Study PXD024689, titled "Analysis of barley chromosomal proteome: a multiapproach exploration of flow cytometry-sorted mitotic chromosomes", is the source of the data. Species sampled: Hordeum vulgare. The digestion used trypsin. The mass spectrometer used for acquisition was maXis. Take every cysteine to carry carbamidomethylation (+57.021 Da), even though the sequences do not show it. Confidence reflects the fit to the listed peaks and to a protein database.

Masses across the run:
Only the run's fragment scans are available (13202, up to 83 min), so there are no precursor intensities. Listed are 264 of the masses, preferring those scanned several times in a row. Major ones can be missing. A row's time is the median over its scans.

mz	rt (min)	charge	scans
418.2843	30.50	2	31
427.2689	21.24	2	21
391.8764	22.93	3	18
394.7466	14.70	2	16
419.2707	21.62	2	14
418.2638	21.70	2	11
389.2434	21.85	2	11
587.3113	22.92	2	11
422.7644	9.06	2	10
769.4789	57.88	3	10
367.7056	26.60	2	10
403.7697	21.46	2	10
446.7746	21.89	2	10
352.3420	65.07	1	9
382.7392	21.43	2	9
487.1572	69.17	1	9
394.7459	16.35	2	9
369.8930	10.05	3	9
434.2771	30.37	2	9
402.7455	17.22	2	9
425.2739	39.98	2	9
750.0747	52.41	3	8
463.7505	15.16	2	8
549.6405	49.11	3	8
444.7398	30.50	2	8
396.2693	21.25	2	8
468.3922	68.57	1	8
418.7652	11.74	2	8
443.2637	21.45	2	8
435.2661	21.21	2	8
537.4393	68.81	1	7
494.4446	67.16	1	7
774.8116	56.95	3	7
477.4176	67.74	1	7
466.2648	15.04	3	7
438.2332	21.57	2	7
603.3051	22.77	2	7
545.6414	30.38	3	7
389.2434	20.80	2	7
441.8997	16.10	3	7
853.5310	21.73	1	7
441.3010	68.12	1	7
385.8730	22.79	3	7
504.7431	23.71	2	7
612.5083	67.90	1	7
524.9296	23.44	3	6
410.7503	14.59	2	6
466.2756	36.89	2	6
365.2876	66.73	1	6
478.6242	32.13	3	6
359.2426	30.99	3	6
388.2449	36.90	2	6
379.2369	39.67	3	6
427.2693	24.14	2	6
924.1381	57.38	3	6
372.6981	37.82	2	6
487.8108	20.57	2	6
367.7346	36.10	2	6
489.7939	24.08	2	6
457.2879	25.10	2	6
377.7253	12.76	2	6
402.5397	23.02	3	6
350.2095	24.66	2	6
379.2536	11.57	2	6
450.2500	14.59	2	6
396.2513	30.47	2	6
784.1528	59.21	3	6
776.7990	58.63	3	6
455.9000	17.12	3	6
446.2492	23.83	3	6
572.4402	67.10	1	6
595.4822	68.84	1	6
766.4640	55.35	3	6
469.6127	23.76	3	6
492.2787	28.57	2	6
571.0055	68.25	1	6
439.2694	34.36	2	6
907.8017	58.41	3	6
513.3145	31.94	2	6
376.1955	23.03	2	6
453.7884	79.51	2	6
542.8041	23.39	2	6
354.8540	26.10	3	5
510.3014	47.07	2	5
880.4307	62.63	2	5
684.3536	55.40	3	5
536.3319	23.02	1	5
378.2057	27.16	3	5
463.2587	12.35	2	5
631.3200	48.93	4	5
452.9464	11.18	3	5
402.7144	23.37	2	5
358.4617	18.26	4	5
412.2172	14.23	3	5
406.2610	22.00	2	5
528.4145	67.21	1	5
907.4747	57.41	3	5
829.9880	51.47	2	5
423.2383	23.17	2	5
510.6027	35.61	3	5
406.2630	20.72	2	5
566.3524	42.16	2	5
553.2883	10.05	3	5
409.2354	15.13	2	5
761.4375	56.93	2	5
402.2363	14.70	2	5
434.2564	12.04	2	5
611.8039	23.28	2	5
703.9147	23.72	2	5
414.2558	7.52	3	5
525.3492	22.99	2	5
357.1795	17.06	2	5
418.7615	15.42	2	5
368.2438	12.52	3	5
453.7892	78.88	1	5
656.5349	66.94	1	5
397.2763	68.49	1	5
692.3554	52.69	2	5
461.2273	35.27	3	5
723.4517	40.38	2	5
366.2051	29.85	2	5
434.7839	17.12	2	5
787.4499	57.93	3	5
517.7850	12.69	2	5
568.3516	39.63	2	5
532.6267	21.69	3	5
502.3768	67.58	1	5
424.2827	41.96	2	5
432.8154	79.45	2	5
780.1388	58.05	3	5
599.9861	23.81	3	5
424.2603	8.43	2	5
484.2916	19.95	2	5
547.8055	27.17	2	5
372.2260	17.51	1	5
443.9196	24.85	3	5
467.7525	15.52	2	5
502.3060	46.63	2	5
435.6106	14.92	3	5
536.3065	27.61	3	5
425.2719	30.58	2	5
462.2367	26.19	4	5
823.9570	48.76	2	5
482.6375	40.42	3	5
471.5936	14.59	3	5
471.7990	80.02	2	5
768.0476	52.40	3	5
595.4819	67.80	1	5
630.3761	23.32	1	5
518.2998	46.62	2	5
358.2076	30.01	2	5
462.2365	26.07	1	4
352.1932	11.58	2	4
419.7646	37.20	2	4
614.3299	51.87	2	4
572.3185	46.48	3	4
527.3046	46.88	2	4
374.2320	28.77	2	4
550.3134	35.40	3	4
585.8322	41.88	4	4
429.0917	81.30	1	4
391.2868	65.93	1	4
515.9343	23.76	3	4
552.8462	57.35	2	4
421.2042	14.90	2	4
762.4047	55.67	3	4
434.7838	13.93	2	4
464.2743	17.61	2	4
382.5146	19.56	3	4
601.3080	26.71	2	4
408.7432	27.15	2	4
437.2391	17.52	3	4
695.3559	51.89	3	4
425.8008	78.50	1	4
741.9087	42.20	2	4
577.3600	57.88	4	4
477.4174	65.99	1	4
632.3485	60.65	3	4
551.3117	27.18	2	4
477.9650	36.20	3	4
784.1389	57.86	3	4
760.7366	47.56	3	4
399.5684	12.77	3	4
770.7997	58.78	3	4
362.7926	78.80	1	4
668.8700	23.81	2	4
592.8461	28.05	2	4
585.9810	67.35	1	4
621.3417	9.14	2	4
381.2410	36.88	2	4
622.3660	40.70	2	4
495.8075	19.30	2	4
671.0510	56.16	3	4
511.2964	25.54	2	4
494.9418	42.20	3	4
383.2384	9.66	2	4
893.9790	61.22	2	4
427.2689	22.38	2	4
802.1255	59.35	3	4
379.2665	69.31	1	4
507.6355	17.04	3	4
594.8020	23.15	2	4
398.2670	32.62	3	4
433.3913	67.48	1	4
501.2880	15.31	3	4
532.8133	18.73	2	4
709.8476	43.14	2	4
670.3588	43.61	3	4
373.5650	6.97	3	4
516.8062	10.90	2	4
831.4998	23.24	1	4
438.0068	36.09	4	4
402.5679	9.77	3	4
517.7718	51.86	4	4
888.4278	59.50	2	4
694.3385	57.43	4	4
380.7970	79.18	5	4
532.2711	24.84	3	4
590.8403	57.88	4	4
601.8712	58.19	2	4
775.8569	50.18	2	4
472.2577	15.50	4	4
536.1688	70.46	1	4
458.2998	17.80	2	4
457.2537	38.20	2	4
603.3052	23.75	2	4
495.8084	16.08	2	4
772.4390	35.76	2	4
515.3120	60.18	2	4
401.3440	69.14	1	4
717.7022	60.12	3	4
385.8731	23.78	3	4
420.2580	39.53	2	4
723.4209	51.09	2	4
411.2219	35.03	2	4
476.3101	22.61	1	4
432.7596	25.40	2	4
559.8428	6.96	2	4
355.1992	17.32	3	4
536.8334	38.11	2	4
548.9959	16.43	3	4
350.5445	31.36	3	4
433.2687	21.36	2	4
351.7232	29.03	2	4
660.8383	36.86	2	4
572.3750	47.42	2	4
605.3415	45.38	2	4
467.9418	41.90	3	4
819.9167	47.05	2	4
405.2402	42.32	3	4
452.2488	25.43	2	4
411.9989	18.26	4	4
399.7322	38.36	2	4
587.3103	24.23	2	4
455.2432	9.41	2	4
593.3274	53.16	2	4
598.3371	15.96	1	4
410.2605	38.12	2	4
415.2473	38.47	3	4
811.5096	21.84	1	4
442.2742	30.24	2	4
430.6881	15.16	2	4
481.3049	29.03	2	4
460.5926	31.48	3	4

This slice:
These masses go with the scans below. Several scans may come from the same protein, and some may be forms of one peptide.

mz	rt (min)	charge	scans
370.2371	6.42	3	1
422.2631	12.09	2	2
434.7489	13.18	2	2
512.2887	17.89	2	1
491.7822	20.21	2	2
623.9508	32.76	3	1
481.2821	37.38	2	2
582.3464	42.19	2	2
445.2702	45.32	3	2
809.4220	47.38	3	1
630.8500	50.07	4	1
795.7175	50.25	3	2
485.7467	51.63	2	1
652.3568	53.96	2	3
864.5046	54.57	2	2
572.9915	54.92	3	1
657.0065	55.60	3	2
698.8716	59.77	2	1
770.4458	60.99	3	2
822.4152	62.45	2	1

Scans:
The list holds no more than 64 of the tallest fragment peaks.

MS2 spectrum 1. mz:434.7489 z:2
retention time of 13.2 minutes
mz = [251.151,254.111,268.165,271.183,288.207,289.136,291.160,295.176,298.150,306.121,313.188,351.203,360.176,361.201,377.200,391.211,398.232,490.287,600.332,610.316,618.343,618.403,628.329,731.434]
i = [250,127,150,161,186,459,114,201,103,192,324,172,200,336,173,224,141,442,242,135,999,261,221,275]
What it could be:
1. HIQLAMR (95%)
Protein: Histone H2A (LOC123410213, F2EJV3)
Fragment ions: 618.343: y5+, 289.136: y2-NH3+, 490.287: y4+, 361.201: b3-H2O+, 313.188: internal QLA, 731.434: y6+, 251.151: b2+, 360.176: y3-NH3+, 377.200: y3+

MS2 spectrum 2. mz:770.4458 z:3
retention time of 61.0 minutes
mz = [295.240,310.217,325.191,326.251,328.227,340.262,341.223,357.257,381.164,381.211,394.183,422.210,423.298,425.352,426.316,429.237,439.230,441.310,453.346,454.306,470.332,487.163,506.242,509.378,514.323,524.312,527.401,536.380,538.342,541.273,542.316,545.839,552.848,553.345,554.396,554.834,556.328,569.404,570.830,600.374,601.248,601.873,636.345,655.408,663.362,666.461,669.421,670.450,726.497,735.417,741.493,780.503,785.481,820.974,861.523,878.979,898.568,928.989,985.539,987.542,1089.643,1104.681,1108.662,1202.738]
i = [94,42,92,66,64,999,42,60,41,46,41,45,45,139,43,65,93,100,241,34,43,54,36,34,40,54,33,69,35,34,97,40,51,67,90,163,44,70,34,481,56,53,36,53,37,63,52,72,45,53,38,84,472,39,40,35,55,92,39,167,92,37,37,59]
What it could be:
1. LLLLTDVSGILADRNDPGSLVK (90%)
Protein: acetylglutamate kinase (F2DI65)
Fragment ions: 340.262: b3+, 600.374: y6+, 453.346: b4+, 425.352: a4+, 441.310: internal LLLT, 928.989: y18++, 554.396: b5+, 536.380: b5-H2O+, 429.237: internal LTDV, 328.227: internal LLT, 669.421: b6+, 985.539: y9+

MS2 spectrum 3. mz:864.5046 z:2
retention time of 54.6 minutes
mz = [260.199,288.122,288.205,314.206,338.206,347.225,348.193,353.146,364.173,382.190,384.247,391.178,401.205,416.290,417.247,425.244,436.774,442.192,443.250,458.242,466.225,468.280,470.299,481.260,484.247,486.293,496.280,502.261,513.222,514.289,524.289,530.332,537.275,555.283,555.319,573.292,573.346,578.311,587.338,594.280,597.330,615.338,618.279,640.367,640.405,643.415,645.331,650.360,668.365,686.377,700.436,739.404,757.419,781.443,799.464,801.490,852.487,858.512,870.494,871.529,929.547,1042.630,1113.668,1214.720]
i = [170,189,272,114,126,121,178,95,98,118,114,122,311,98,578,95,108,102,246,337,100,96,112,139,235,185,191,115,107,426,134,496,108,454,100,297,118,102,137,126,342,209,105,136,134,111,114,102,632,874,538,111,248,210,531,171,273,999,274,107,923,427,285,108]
What it could be:
1. LISEATAIAGTGLIELR (99%)
Protein: a variant or close relative of Prohibitin (A0A8I6YSP3)
Fragment ions: 858.512: y8+, 929.547: y9+, 686.377: b7+, 668.365: b7-H2O+, 417.247: y3+, 700.436: y6+, 799.464: b8+, 530.332: y4+, 1042.630: y10+, 514.289: b5+, 597.330: b6-H2O+, 401.205: internal ISEA, 1113.668: y11+, 870.494: b9+, 852.487: b9-H2O+, 288.205: y2+, 443.250: b4+, 781.443: b8-H2O+, 615.338: b6+, 496.280: b5-H2O+, 288.122: internal SEA, 486.293: a5+, 801.490: y7+, 314.206: b3+, 643.415: y5+, 1214.720: y12+, 425.244: b4-H2O+

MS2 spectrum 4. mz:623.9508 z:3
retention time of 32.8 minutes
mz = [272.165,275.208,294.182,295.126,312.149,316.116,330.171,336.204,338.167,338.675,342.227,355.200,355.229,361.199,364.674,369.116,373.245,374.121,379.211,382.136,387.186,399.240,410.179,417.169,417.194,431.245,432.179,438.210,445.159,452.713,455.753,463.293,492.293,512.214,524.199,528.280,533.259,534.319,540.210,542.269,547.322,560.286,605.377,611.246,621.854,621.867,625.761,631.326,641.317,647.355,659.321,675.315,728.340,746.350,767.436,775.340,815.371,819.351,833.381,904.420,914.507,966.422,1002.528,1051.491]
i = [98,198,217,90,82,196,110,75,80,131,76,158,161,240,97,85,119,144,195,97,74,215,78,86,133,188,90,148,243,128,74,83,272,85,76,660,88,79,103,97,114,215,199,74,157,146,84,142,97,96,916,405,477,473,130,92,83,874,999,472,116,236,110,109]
What it could be:
1. RIEEMCFASADEHFK (99%)
Protein: Uncharacterized protein (LOC123445076, M0X1Z2)
Fragment ions: 833.381: y7+, 659.321: b5+, 819.351: b6+, 528.280: b4+, 728.340: y6-H2O+, 746.350: y6+, 904.420: y8+, 675.315: y5+, 966.422: b7+, 294.182: y2+, 399.240: b3+, 560.286: y4+, 316.116: internal ADE, 431.245: y3+, 631.326: a5+, 417.194: y7++, 452.713: y8++, 1051.491: y9+, 382.136: internal DEH, 641.317: b5-H2O+, 542.269: y4-H2O+, 364.674: y6-H2O++, 815.371: y7-H2O+, 410.179: b6++

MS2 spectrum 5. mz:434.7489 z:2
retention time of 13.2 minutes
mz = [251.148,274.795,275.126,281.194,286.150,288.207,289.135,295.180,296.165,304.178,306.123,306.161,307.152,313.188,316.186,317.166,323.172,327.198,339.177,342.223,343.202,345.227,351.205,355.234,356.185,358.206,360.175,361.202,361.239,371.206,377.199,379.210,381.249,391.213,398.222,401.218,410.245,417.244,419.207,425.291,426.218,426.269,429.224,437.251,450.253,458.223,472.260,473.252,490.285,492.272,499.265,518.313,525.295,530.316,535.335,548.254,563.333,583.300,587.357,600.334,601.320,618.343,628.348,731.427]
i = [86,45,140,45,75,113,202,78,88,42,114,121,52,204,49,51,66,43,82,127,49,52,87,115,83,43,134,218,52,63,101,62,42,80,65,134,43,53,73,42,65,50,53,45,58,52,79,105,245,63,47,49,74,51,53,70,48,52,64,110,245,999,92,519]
The same precursor as scan 1 and at about the same time. Recurring here: scan 1's y3+, y4+, y5+ and y6+.
What it could be:
1. HIQLAMR (99%)
Protein: Histone H2A (LOC123410213, F2EJV3)
Fragment ions: 618.343: y5+, 731.427: y6+, 490.285: y4+, 601.320: y5-NH3+, 361.202: b3-H2O+, 313.188: internal QLA, 289.135: y2-NH3+, 360.175: y3-NH3+, 306.161: y2+, 355.234: internal IQL, 473.252: y4-NH3+, 377.199: y3+, 339.177: b6-NH3++, 379.210: b3+, 535.335: a5+, 563.333: b5+

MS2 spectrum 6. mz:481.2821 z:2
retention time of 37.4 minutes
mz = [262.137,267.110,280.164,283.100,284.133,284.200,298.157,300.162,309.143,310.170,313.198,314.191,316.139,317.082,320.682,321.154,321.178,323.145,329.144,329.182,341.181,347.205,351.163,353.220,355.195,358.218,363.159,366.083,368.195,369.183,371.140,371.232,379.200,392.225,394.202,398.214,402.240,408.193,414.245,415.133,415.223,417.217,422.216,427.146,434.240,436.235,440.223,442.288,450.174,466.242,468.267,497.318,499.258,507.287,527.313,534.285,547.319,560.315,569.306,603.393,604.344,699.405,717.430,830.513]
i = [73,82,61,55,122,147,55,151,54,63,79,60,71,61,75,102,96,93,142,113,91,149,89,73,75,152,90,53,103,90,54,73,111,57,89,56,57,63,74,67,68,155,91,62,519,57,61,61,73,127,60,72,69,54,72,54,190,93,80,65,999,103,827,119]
What it could be:
1. MLLGLSTAR (99%)
Protein: Prohibitin (A0A8I6YSP3)
Fragment ions: 604.344: y6+, 717.430: y7+, 434.240: y4+, 547.319: y5+, 417.217: y4-NH3+, 358.218: b3+, 347.205: y3+, 284.200: internal LLG, 830.513: y8+, 371.232: internal LGLS

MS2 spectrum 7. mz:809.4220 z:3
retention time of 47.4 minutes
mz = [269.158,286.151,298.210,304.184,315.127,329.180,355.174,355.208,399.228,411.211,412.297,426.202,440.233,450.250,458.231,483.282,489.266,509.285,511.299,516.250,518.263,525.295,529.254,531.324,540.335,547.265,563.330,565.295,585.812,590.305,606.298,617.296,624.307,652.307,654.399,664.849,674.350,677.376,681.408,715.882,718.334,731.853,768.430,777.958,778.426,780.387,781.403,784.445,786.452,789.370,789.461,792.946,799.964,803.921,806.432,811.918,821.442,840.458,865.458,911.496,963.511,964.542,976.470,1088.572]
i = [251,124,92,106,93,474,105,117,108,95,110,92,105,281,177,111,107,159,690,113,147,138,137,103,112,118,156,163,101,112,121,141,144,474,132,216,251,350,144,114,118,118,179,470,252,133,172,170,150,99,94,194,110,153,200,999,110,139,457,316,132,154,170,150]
What it could be:
1. SLQEGHPDLKELDVSTNLFQR (99%)
Protein: Uncharacterized protein (LOC123445076, M0X1Z2)
Fragment ions: 329.180: b3+, 652.307: b6+, 865.458: y7+, 677.376: y5+, 450.250: y3+, 778.426: y6+, 674.350: b12++, 458.231: b4+, 781.403: b14++, 563.330: y4+, 286.151: y2-NH3+, 731.853: b13++

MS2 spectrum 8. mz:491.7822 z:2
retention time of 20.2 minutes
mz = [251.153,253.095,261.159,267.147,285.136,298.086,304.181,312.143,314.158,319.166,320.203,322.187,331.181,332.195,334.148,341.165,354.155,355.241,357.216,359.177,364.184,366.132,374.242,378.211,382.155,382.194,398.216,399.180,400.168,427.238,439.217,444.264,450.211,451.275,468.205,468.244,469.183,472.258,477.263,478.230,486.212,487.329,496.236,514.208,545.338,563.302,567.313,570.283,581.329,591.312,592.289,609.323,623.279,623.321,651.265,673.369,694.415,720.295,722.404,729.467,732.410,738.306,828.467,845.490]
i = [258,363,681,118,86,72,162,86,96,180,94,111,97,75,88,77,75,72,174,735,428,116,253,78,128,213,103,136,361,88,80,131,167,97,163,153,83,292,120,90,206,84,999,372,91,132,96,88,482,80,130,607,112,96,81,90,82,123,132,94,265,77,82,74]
What it could be:
1. HIMNILNK (99%)
Protein: Predicted protein (F2CW99)
Fragment ions: 496.236: b4+, 359.177: internal IMN, 261.159: y2+, 609.323: b5+, 581.329: a5+, 364.184: b3-H2O+, 732.410: y6+, 251.153: b2+, 374.242: y3+, 382.194: b3+, 357.216: y3-NH3+, 468.244: a4+, 722.404: b6+, 592.289: b5-NH3+, 478.230: b4-H2O+, 487.329: y4+, 694.415: a6+, 828.467: y7-NH3+, 591.312: b5-H2O+, 845.490: y7+

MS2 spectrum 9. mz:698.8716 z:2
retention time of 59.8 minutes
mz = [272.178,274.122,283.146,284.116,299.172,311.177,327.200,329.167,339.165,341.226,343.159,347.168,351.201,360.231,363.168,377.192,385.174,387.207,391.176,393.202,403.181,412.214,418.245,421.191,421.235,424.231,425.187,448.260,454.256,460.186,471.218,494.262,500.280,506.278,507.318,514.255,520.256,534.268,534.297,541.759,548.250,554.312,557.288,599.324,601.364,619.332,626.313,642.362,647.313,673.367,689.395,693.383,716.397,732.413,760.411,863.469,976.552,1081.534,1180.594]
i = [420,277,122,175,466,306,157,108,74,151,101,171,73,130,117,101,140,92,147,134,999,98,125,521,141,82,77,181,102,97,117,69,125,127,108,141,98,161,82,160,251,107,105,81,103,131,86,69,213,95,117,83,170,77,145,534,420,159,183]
What it could be:
1. FSWIFDREVVV (99%)
Protein: Acyl-[acyl-carrier-protein] desaturase (LOC123445137, A0A8I6XC92)
Fragment ions: 403.181: b3-H2O+, 863.469: y7+, 421.191: b3+, 976.552: y8+, 548.250: internal FDRE, 1180.594: b9+, 716.397: y6+, 534.268: b4+, 1081.534: b8+, 393.202: a3+, 506.278: a4+, 601.364: y5+, 387.207: internal SWI

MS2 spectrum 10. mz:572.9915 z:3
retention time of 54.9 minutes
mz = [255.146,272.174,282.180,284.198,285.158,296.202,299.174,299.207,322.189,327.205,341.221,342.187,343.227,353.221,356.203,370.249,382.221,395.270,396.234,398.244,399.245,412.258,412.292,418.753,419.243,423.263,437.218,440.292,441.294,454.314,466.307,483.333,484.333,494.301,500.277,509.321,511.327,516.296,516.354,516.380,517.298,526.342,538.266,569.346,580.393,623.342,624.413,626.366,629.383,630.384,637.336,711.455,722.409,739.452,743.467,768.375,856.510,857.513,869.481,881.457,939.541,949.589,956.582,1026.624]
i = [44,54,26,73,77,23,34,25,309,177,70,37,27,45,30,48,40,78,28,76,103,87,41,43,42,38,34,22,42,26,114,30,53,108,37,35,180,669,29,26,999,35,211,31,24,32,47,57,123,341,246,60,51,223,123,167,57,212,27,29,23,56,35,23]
What it could be:
1. IALRDGLPLMVTDFR (99%)
Protein: UDP-glucuronate decarboxylase (LOC123440636, A0A8I6WUE9)
Fragment ions: 322.189: y2+, 637.336: y5+, 739.452: b7+, 538.266: y4+, 768.375: y6+, 711.455: a7+, 626.366: b6+, 949.589: b9+, 418.753: b8++, 342.187: internal PLM, 437.218: y3+, 569.346: b5+, 881.457: y7+, 454.314: b4+

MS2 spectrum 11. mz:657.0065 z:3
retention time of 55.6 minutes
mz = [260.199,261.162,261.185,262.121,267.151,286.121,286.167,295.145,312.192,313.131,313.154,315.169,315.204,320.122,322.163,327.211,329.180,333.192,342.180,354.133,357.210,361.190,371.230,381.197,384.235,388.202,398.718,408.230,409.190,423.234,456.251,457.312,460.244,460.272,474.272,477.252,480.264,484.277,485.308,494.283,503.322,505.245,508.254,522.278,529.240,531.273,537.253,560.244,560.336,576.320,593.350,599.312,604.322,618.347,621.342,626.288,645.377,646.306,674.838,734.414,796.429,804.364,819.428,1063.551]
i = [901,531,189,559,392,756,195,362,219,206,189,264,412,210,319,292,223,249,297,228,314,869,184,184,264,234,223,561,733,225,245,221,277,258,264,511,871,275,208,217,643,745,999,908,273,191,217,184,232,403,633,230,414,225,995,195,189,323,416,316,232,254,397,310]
What it could be:
1. IFFNVPGMPFSNDKDLK (99%)
Protein: FACT complex subunit (LOC123424502, M0Z854)
Fragment ions: 621.342: b5+, 522.278: b4+, 260.199: y2+, 361.190: internal FNV, 505.245: b4-NH3+, 409.190: internal FFN, 503.322: y4+, 593.350: a5+, 408.230: b3+, 261.162: b2+, 674.838: y12++, 604.322: b5-NH3+, 819.428: y7+, 1063.551: y9+, 618.347: y5+, 494.283: a4+, 485.308: y4-H2O+

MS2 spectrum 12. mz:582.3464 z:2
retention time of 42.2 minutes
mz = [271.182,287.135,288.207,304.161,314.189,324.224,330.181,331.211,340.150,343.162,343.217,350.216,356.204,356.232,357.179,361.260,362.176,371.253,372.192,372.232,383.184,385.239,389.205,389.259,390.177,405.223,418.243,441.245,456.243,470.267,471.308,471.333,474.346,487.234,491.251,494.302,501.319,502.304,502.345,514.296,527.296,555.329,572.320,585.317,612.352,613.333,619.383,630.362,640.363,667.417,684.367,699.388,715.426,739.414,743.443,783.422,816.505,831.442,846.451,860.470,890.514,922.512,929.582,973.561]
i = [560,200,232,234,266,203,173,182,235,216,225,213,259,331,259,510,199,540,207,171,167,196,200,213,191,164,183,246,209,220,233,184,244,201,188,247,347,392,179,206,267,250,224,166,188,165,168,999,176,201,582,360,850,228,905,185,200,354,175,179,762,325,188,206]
What it could be: not identified

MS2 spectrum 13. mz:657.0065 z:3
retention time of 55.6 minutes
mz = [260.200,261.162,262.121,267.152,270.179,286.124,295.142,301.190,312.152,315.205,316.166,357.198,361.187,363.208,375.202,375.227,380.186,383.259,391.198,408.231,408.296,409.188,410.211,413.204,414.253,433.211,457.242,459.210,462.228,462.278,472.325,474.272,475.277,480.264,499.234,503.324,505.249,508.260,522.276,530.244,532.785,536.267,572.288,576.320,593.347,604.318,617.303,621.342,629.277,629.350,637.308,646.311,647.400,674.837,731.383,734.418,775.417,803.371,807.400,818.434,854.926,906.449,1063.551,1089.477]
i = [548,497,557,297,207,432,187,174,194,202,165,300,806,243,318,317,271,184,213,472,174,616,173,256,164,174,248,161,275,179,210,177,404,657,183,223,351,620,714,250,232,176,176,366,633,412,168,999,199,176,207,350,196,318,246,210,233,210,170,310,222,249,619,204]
The same precursor as scan 11 and at about the same time. The peaks in common include scan 11's b2+, b3+, b4+, b5+, y2+, y4+, y9+ and y12++.
What it could be:
1. IFFNVPGMPFSNDKDLK (99%)
Protein: FACT complex subunit (LOC123424502, M0Z854)
Fragment ions: 621.342: b5+, 361.187: internal FNV, 522.276: b4+, 593.347: a5+, 508.260: internal FFNV, 1063.551: y9+, 409.188: internal FFN, 260.200: y2+, 261.162: b2+, 408.231: b3+, 286.124: internal PGM, 604.318: b5-NH3+, 505.249: b4-NH3+, 674.837: y12++, 375.227: y3+, 530.244: internal PGMPF, 775.417: b7+, 503.324: y4+, 854.926: y15++, 410.211: y7++, 617.303: y11-H2O++

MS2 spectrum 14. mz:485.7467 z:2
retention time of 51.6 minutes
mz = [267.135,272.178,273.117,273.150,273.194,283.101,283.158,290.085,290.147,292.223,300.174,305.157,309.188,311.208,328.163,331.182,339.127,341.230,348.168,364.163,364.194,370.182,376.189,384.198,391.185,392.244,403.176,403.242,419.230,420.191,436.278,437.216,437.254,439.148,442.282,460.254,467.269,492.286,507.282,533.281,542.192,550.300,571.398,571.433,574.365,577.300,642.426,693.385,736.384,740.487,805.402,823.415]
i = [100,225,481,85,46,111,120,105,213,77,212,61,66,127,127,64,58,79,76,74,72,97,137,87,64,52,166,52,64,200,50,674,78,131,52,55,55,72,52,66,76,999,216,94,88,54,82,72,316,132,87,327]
Compared with scan 9, the neutral mass is about 426.25 Da lighter. Shifted by that mass: that scan's y6+ to 290.147 (y2+ here), y7+ to 437.216 (y3+ here), y8+ to 550.300 (y4+ here).
What it could be:
1. FSWIFDR (99%)
Protein: Acyl-[acyl-carrier-protein] desaturase (LOC123445137, A0A8I6XC92)
Fragment ions: 550.300: y4+, 437.216: y3+, 273.117: y2-NH3+, 823.415: y6+, 736.384: y5+, 272.178: internal WI-CO, 290.147: y2+, 300.174: internal WI, 420.191: y3-NH3+, 403.176: b3-H2O+, 376.189: internal IFD, 805.402: y6-H2O+, 533.281: y4-NH3+

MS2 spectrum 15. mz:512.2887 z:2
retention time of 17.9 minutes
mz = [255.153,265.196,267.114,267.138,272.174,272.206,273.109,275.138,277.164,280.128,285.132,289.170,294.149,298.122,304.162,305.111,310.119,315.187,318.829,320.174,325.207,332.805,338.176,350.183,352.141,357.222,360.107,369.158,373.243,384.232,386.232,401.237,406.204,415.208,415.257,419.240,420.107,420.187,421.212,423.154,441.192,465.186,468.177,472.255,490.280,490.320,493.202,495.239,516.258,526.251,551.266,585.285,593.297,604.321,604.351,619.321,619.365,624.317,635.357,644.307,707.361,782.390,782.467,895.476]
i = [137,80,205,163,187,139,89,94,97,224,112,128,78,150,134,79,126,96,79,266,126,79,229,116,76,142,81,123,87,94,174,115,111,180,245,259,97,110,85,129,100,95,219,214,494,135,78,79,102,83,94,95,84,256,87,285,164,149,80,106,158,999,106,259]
What it could be:
1. KIYEAFPR (99%)
Protein: Golgi to ER traffic protein 4 (LOC123442852, A0A8I6XV49)
Fragment ions: 782.390: y6+, 490.280: y4+, 619.321: y5+, 419.240: y3+, 895.476: y7+, 272.174: y2+

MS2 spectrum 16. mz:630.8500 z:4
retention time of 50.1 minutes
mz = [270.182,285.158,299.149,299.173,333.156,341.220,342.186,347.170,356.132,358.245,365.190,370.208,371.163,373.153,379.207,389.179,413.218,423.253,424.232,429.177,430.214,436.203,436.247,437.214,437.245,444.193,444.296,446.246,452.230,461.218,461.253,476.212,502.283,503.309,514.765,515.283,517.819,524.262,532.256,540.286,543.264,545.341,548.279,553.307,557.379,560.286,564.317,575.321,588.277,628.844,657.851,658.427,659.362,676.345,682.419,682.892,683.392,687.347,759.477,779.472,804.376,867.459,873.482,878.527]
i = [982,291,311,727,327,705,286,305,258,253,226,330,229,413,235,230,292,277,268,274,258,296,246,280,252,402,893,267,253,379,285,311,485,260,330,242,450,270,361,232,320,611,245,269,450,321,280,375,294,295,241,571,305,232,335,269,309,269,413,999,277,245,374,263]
What it could be:
1. AVVAQFNADQLLTDRPHVSALVR (90%)
Protein: Prohibitin (A0A8I6YSP3)
Fragment ions: 270.182: b3+, 341.220: b4+, 545.341: y5+, 517.819: y9++, 575.321: y10++, 659.362: b18+++, 878.527: y8+

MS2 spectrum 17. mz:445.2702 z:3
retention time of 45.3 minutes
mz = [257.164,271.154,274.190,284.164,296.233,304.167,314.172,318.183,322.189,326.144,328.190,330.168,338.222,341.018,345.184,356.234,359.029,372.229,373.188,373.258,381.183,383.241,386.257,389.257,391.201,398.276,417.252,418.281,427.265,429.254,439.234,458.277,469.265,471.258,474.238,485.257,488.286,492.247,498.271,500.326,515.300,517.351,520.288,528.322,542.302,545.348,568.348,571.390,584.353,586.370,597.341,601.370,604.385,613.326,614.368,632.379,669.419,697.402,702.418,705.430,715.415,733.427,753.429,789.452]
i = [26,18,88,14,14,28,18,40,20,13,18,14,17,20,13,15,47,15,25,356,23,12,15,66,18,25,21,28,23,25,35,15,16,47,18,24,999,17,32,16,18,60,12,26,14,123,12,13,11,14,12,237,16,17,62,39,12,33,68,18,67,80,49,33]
What it could be:
1. KLFGVSTLDVVR (99%)
Protein: malate dehydrogenase (LOC123407884, A0A8I6YEP1)
Fragment ions: 488.286: y4+, 373.258: y3+, 601.370: y5+, 545.348: b5+, 274.190: y2+, 733.427: b7+, 702.418: y6+, 715.415: b7-H2O+, 389.257: b3+, 614.368: b6-H2O+, 517.351: a5+, 471.258: y4-NH3+, 318.183: internal LFG, 632.379: b6+, 789.452: y7+, 304.167: internal FGV, 528.322: b5-NH3+, 257.164: y2-NH3+, 429.254: b4-NH3+, 417.252: internal LFGV, 391.201: internal FGVS, 314.172: internal DVV, 705.430: a7+, 328.190: internal LDV, 604.385: a6+, 372.229: b3-NH3+, 356.234: y3-NH3+, 330.168: internal TLD

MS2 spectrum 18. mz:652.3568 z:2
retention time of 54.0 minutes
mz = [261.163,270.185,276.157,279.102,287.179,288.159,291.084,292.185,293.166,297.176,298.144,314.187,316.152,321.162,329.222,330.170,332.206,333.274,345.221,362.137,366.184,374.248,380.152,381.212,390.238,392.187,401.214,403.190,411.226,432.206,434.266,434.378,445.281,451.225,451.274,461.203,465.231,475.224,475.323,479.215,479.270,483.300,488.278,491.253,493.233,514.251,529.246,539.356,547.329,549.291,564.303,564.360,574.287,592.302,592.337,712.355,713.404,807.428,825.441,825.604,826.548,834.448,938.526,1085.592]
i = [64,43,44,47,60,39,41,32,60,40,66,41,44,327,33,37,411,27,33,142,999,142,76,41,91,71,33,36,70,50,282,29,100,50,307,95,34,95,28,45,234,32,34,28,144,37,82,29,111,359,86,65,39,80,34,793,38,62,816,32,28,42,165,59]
What it could be:
1. FAFILYDTVSK (99%)
Protein: Predicted protein (LOC123452183, F2D074)
Fragment ions: 366.184: b3+, 825.441: y7+, 712.355: y6+, 549.291: y5+, 451.274: a4+, 434.266: y4+, 479.270: b4+, 938.526: y8+, 493.233: internal LYDT, 374.248: internal FIL, 445.281: internal AFIL, 392.187: internal LYD, 298.144: internal DTV-H2O, 261.163: internal FI, 807.428: y7-H2O+, 1085.592: y9+, 479.215: internal YDTV, 316.152: internal DTV, 288.159: internal TVS

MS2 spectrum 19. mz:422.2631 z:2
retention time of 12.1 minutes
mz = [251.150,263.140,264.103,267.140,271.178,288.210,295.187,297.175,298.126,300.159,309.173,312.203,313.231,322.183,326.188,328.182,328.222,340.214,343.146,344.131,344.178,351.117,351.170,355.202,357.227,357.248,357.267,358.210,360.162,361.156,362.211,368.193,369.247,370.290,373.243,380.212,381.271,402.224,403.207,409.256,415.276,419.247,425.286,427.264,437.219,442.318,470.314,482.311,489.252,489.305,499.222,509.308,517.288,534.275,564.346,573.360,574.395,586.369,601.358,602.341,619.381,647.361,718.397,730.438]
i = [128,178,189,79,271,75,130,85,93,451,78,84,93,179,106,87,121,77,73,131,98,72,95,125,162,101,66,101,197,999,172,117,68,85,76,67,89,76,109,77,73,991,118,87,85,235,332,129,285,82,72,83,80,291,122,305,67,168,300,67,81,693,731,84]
What it could be:
1. LKIKPNM (85%)
Protein: Catalase isozyme 1 (CAT1, P55307)
Fragment ions: 361.156: y3+, 489.252: y4+, 264.103: y2+, 344.131: y3-NH3+, 730.438: y6+, 343.146: y3-H2O+, 602.341: y5+

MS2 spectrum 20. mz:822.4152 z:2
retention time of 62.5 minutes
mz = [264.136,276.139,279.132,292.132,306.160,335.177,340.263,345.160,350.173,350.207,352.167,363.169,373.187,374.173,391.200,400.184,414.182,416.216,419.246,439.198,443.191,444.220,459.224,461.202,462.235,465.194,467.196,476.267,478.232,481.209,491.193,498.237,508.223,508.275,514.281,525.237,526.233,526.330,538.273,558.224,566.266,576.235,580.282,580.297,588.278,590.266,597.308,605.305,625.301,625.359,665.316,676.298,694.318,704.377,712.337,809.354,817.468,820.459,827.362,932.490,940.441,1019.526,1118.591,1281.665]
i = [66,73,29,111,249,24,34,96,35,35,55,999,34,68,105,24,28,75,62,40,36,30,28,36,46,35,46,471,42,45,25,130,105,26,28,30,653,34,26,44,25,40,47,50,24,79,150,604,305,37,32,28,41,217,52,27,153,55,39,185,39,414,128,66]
What it could be:
1. SFQYVSDLVEGLMR (99%)
Protein: UDP-glucuronate decarboxylase (LOC123440636, A0A8I6WUE9)
Fragment ions: 363.169: b3+, 526.233: b4+, 605.305: y5+, 476.267: y4+, 1019.526: y9+, 625.301: b5+, 306.160: y2+, 704.377: y6+, 932.490: y8+, 817.468: y7+, 597.308: a5+, 498.237: a4+, 1118.591: y10+, 292.132: internal QY, 391.200: internal QYV, 508.223: b4-H2O+, 345.160: b3-H2O+, 264.136: internal QY-CO, 1281.665: y11+, 419.246: y3+, 712.337: b6+, 478.232: internal QYVS, 694.318: b6-H2O+, 439.198: internal FQY, 940.441: b8+, 827.362: b7+, 350.173: internal YVS, 809.354: b7-H2O+, 588.278: y5-NH3+, 335.177: a3+

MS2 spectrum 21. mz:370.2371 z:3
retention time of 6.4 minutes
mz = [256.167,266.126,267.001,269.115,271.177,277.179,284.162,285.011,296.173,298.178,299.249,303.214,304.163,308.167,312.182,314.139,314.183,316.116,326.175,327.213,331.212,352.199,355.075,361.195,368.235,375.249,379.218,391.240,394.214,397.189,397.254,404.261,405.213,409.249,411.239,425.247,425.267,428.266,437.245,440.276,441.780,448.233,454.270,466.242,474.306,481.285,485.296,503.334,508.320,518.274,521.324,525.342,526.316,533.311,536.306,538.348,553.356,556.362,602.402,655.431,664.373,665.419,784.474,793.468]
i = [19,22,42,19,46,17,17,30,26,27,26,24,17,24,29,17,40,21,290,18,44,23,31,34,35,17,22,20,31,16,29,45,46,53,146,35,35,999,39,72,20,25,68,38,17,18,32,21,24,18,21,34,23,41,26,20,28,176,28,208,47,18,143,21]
What it could be:
1. KVPEVKPGVR (98%)
Protein: Macro domain-containing protein (LOC123448700, A0A8I6Y746)
Fragment ions: 428.266: y4+, 326.175: internal VPE, 655.431: y6+, 556.362: y5+, 411.239: y4-NH3+, 784.474: y7+, 454.270: b4+, 331.212: y3+, 314.183: y3-NH3+, 437.245: b4-NH3+, 425.247: internal VPEV

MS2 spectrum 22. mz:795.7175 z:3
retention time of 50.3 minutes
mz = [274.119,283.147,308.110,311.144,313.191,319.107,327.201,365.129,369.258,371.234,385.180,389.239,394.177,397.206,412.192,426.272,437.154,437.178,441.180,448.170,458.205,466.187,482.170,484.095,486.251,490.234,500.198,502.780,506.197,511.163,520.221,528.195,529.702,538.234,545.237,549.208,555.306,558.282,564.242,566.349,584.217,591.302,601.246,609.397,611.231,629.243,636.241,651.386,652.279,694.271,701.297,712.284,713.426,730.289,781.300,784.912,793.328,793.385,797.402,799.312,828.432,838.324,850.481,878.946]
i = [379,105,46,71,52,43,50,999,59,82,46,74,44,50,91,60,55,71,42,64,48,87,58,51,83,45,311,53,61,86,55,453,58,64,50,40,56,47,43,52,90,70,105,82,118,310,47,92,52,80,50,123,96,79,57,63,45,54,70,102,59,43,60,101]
What it could be:
1. GCFYTTSGGLQSFEHPLNELK (90%)
Protein: Predicted protein (LOC123452183, F2D074)
Fragment ions: 365.129: b3+, 528.195: b4+, 500.198: a4+, 629.243: b5+, 712.284: b6-H2O+, 611.231: b5-H2O+, 601.246: a5+, 799.312: b7-H2O+, 878.946: y16++, 713.426: y6+, 486.251: y4-NH3+, 371.234: y3-H2O+, 730.289: b6+, 389.239: y3+, 784.912: y14++, 850.481: y7+, 828.432: y15++, 308.110: internal CF

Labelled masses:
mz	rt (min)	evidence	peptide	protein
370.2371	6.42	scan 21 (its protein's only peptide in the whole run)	KVPEVKPGVR	Macro domain-containing protein (A0A8I6Y746) (rests on one peptide)
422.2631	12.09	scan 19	LKIKPNM	CAT1
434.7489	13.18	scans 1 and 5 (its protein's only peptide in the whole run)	HIQLAMR	Histone H2A (F2EJV3) (rests on one peptide)
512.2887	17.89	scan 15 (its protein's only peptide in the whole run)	KIYEAFPR	Golgi to ER traffic protein 4 (A0A8I6XV49) (rests on one peptide)
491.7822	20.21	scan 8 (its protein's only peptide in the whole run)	HIMNILNK	Predicted protein (F2CW99) (rests on one peptide)
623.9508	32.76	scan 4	RIEEMCFASADEHFK	Uncharacterized protein (M0X1Z2)
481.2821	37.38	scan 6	MLLGLSTAR	Prohibitin (A0A8I6YSP3)
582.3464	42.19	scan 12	unassigned	-
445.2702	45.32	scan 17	KLFGVSTLDVVR	malate dehydrogenase (A0A8I6YEP1)
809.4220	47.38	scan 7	SLQEGHPDLKELDVSTNLFQR	Uncharacterized protein (M0X1Z2)
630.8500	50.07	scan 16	AVVAQFNADQLLTDRPHVSALVR	Prohibitin (A0A8I6YSP3)
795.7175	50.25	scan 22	GCFYTTSGGLQSFEHPLNELK	Predicted protein (F2D074)
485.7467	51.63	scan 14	FSWIFDR	Acyl-[acyl-carrier-protein] desaturase (A0A8I6XC92)
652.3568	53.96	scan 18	FAFILYDTVSK	Predicted protein (F2D074)
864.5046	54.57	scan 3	LISEATAIAGTGLIELR	a variant or close relative of Prohibitin (A0A8I6YSP3)
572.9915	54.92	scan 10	IALRDGLPLMVTDFR	UDP-glucuronate decarboxylase (A0A8I6WUE9)
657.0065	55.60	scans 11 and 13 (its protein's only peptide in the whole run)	IFFNVPGMPFSNDKDLK	FACT complex subunit (M0Z854) (rests on one peptide)
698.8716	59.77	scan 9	FSWIFDREVVV	Acyl-[acyl-carrier-protein] desaturase (A0A8I6XC92)
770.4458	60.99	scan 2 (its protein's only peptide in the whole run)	LLLLTDVSGILADRNDPGSLVK	acetylglutamate kinase (F2DI65) (rests on one peptide)
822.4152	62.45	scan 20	SFQYVSDLVEGLMR	UDP-glucuronate decarboxylase (A0A8I6WUE9)

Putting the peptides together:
- Scans 3, 6 and 16: 3 peptides of Prohibitin (A0A8I6YSP3) or of its close relatives.
- Scans 4 and 7: 2 peptides of Uncharacterized protein (LOC123445076, M0X1Z2). These scans cover residues 60-74 and 435-455 of its 554 residues.
- Scans 9 and 14: 2 peptides of Acyl-[acyl-carrier-protein] desaturase (LOC123445137, A0A8I6XC92). These scans cover residues 368-378 of its 378 residues.
- Scans 10 and 20: 2 peptides of UDP-glucuronate decarboxylase (LOC123440636, A0A8I6WUE9). These scans cover residues 332-345 and 412-426 of its 443 residues.
- Scans 18 and 22: 2 peptides of Predicted protein (LOC123452183, F2D074). These scans cover residues 133-143 and 190-210 of its 251 residues.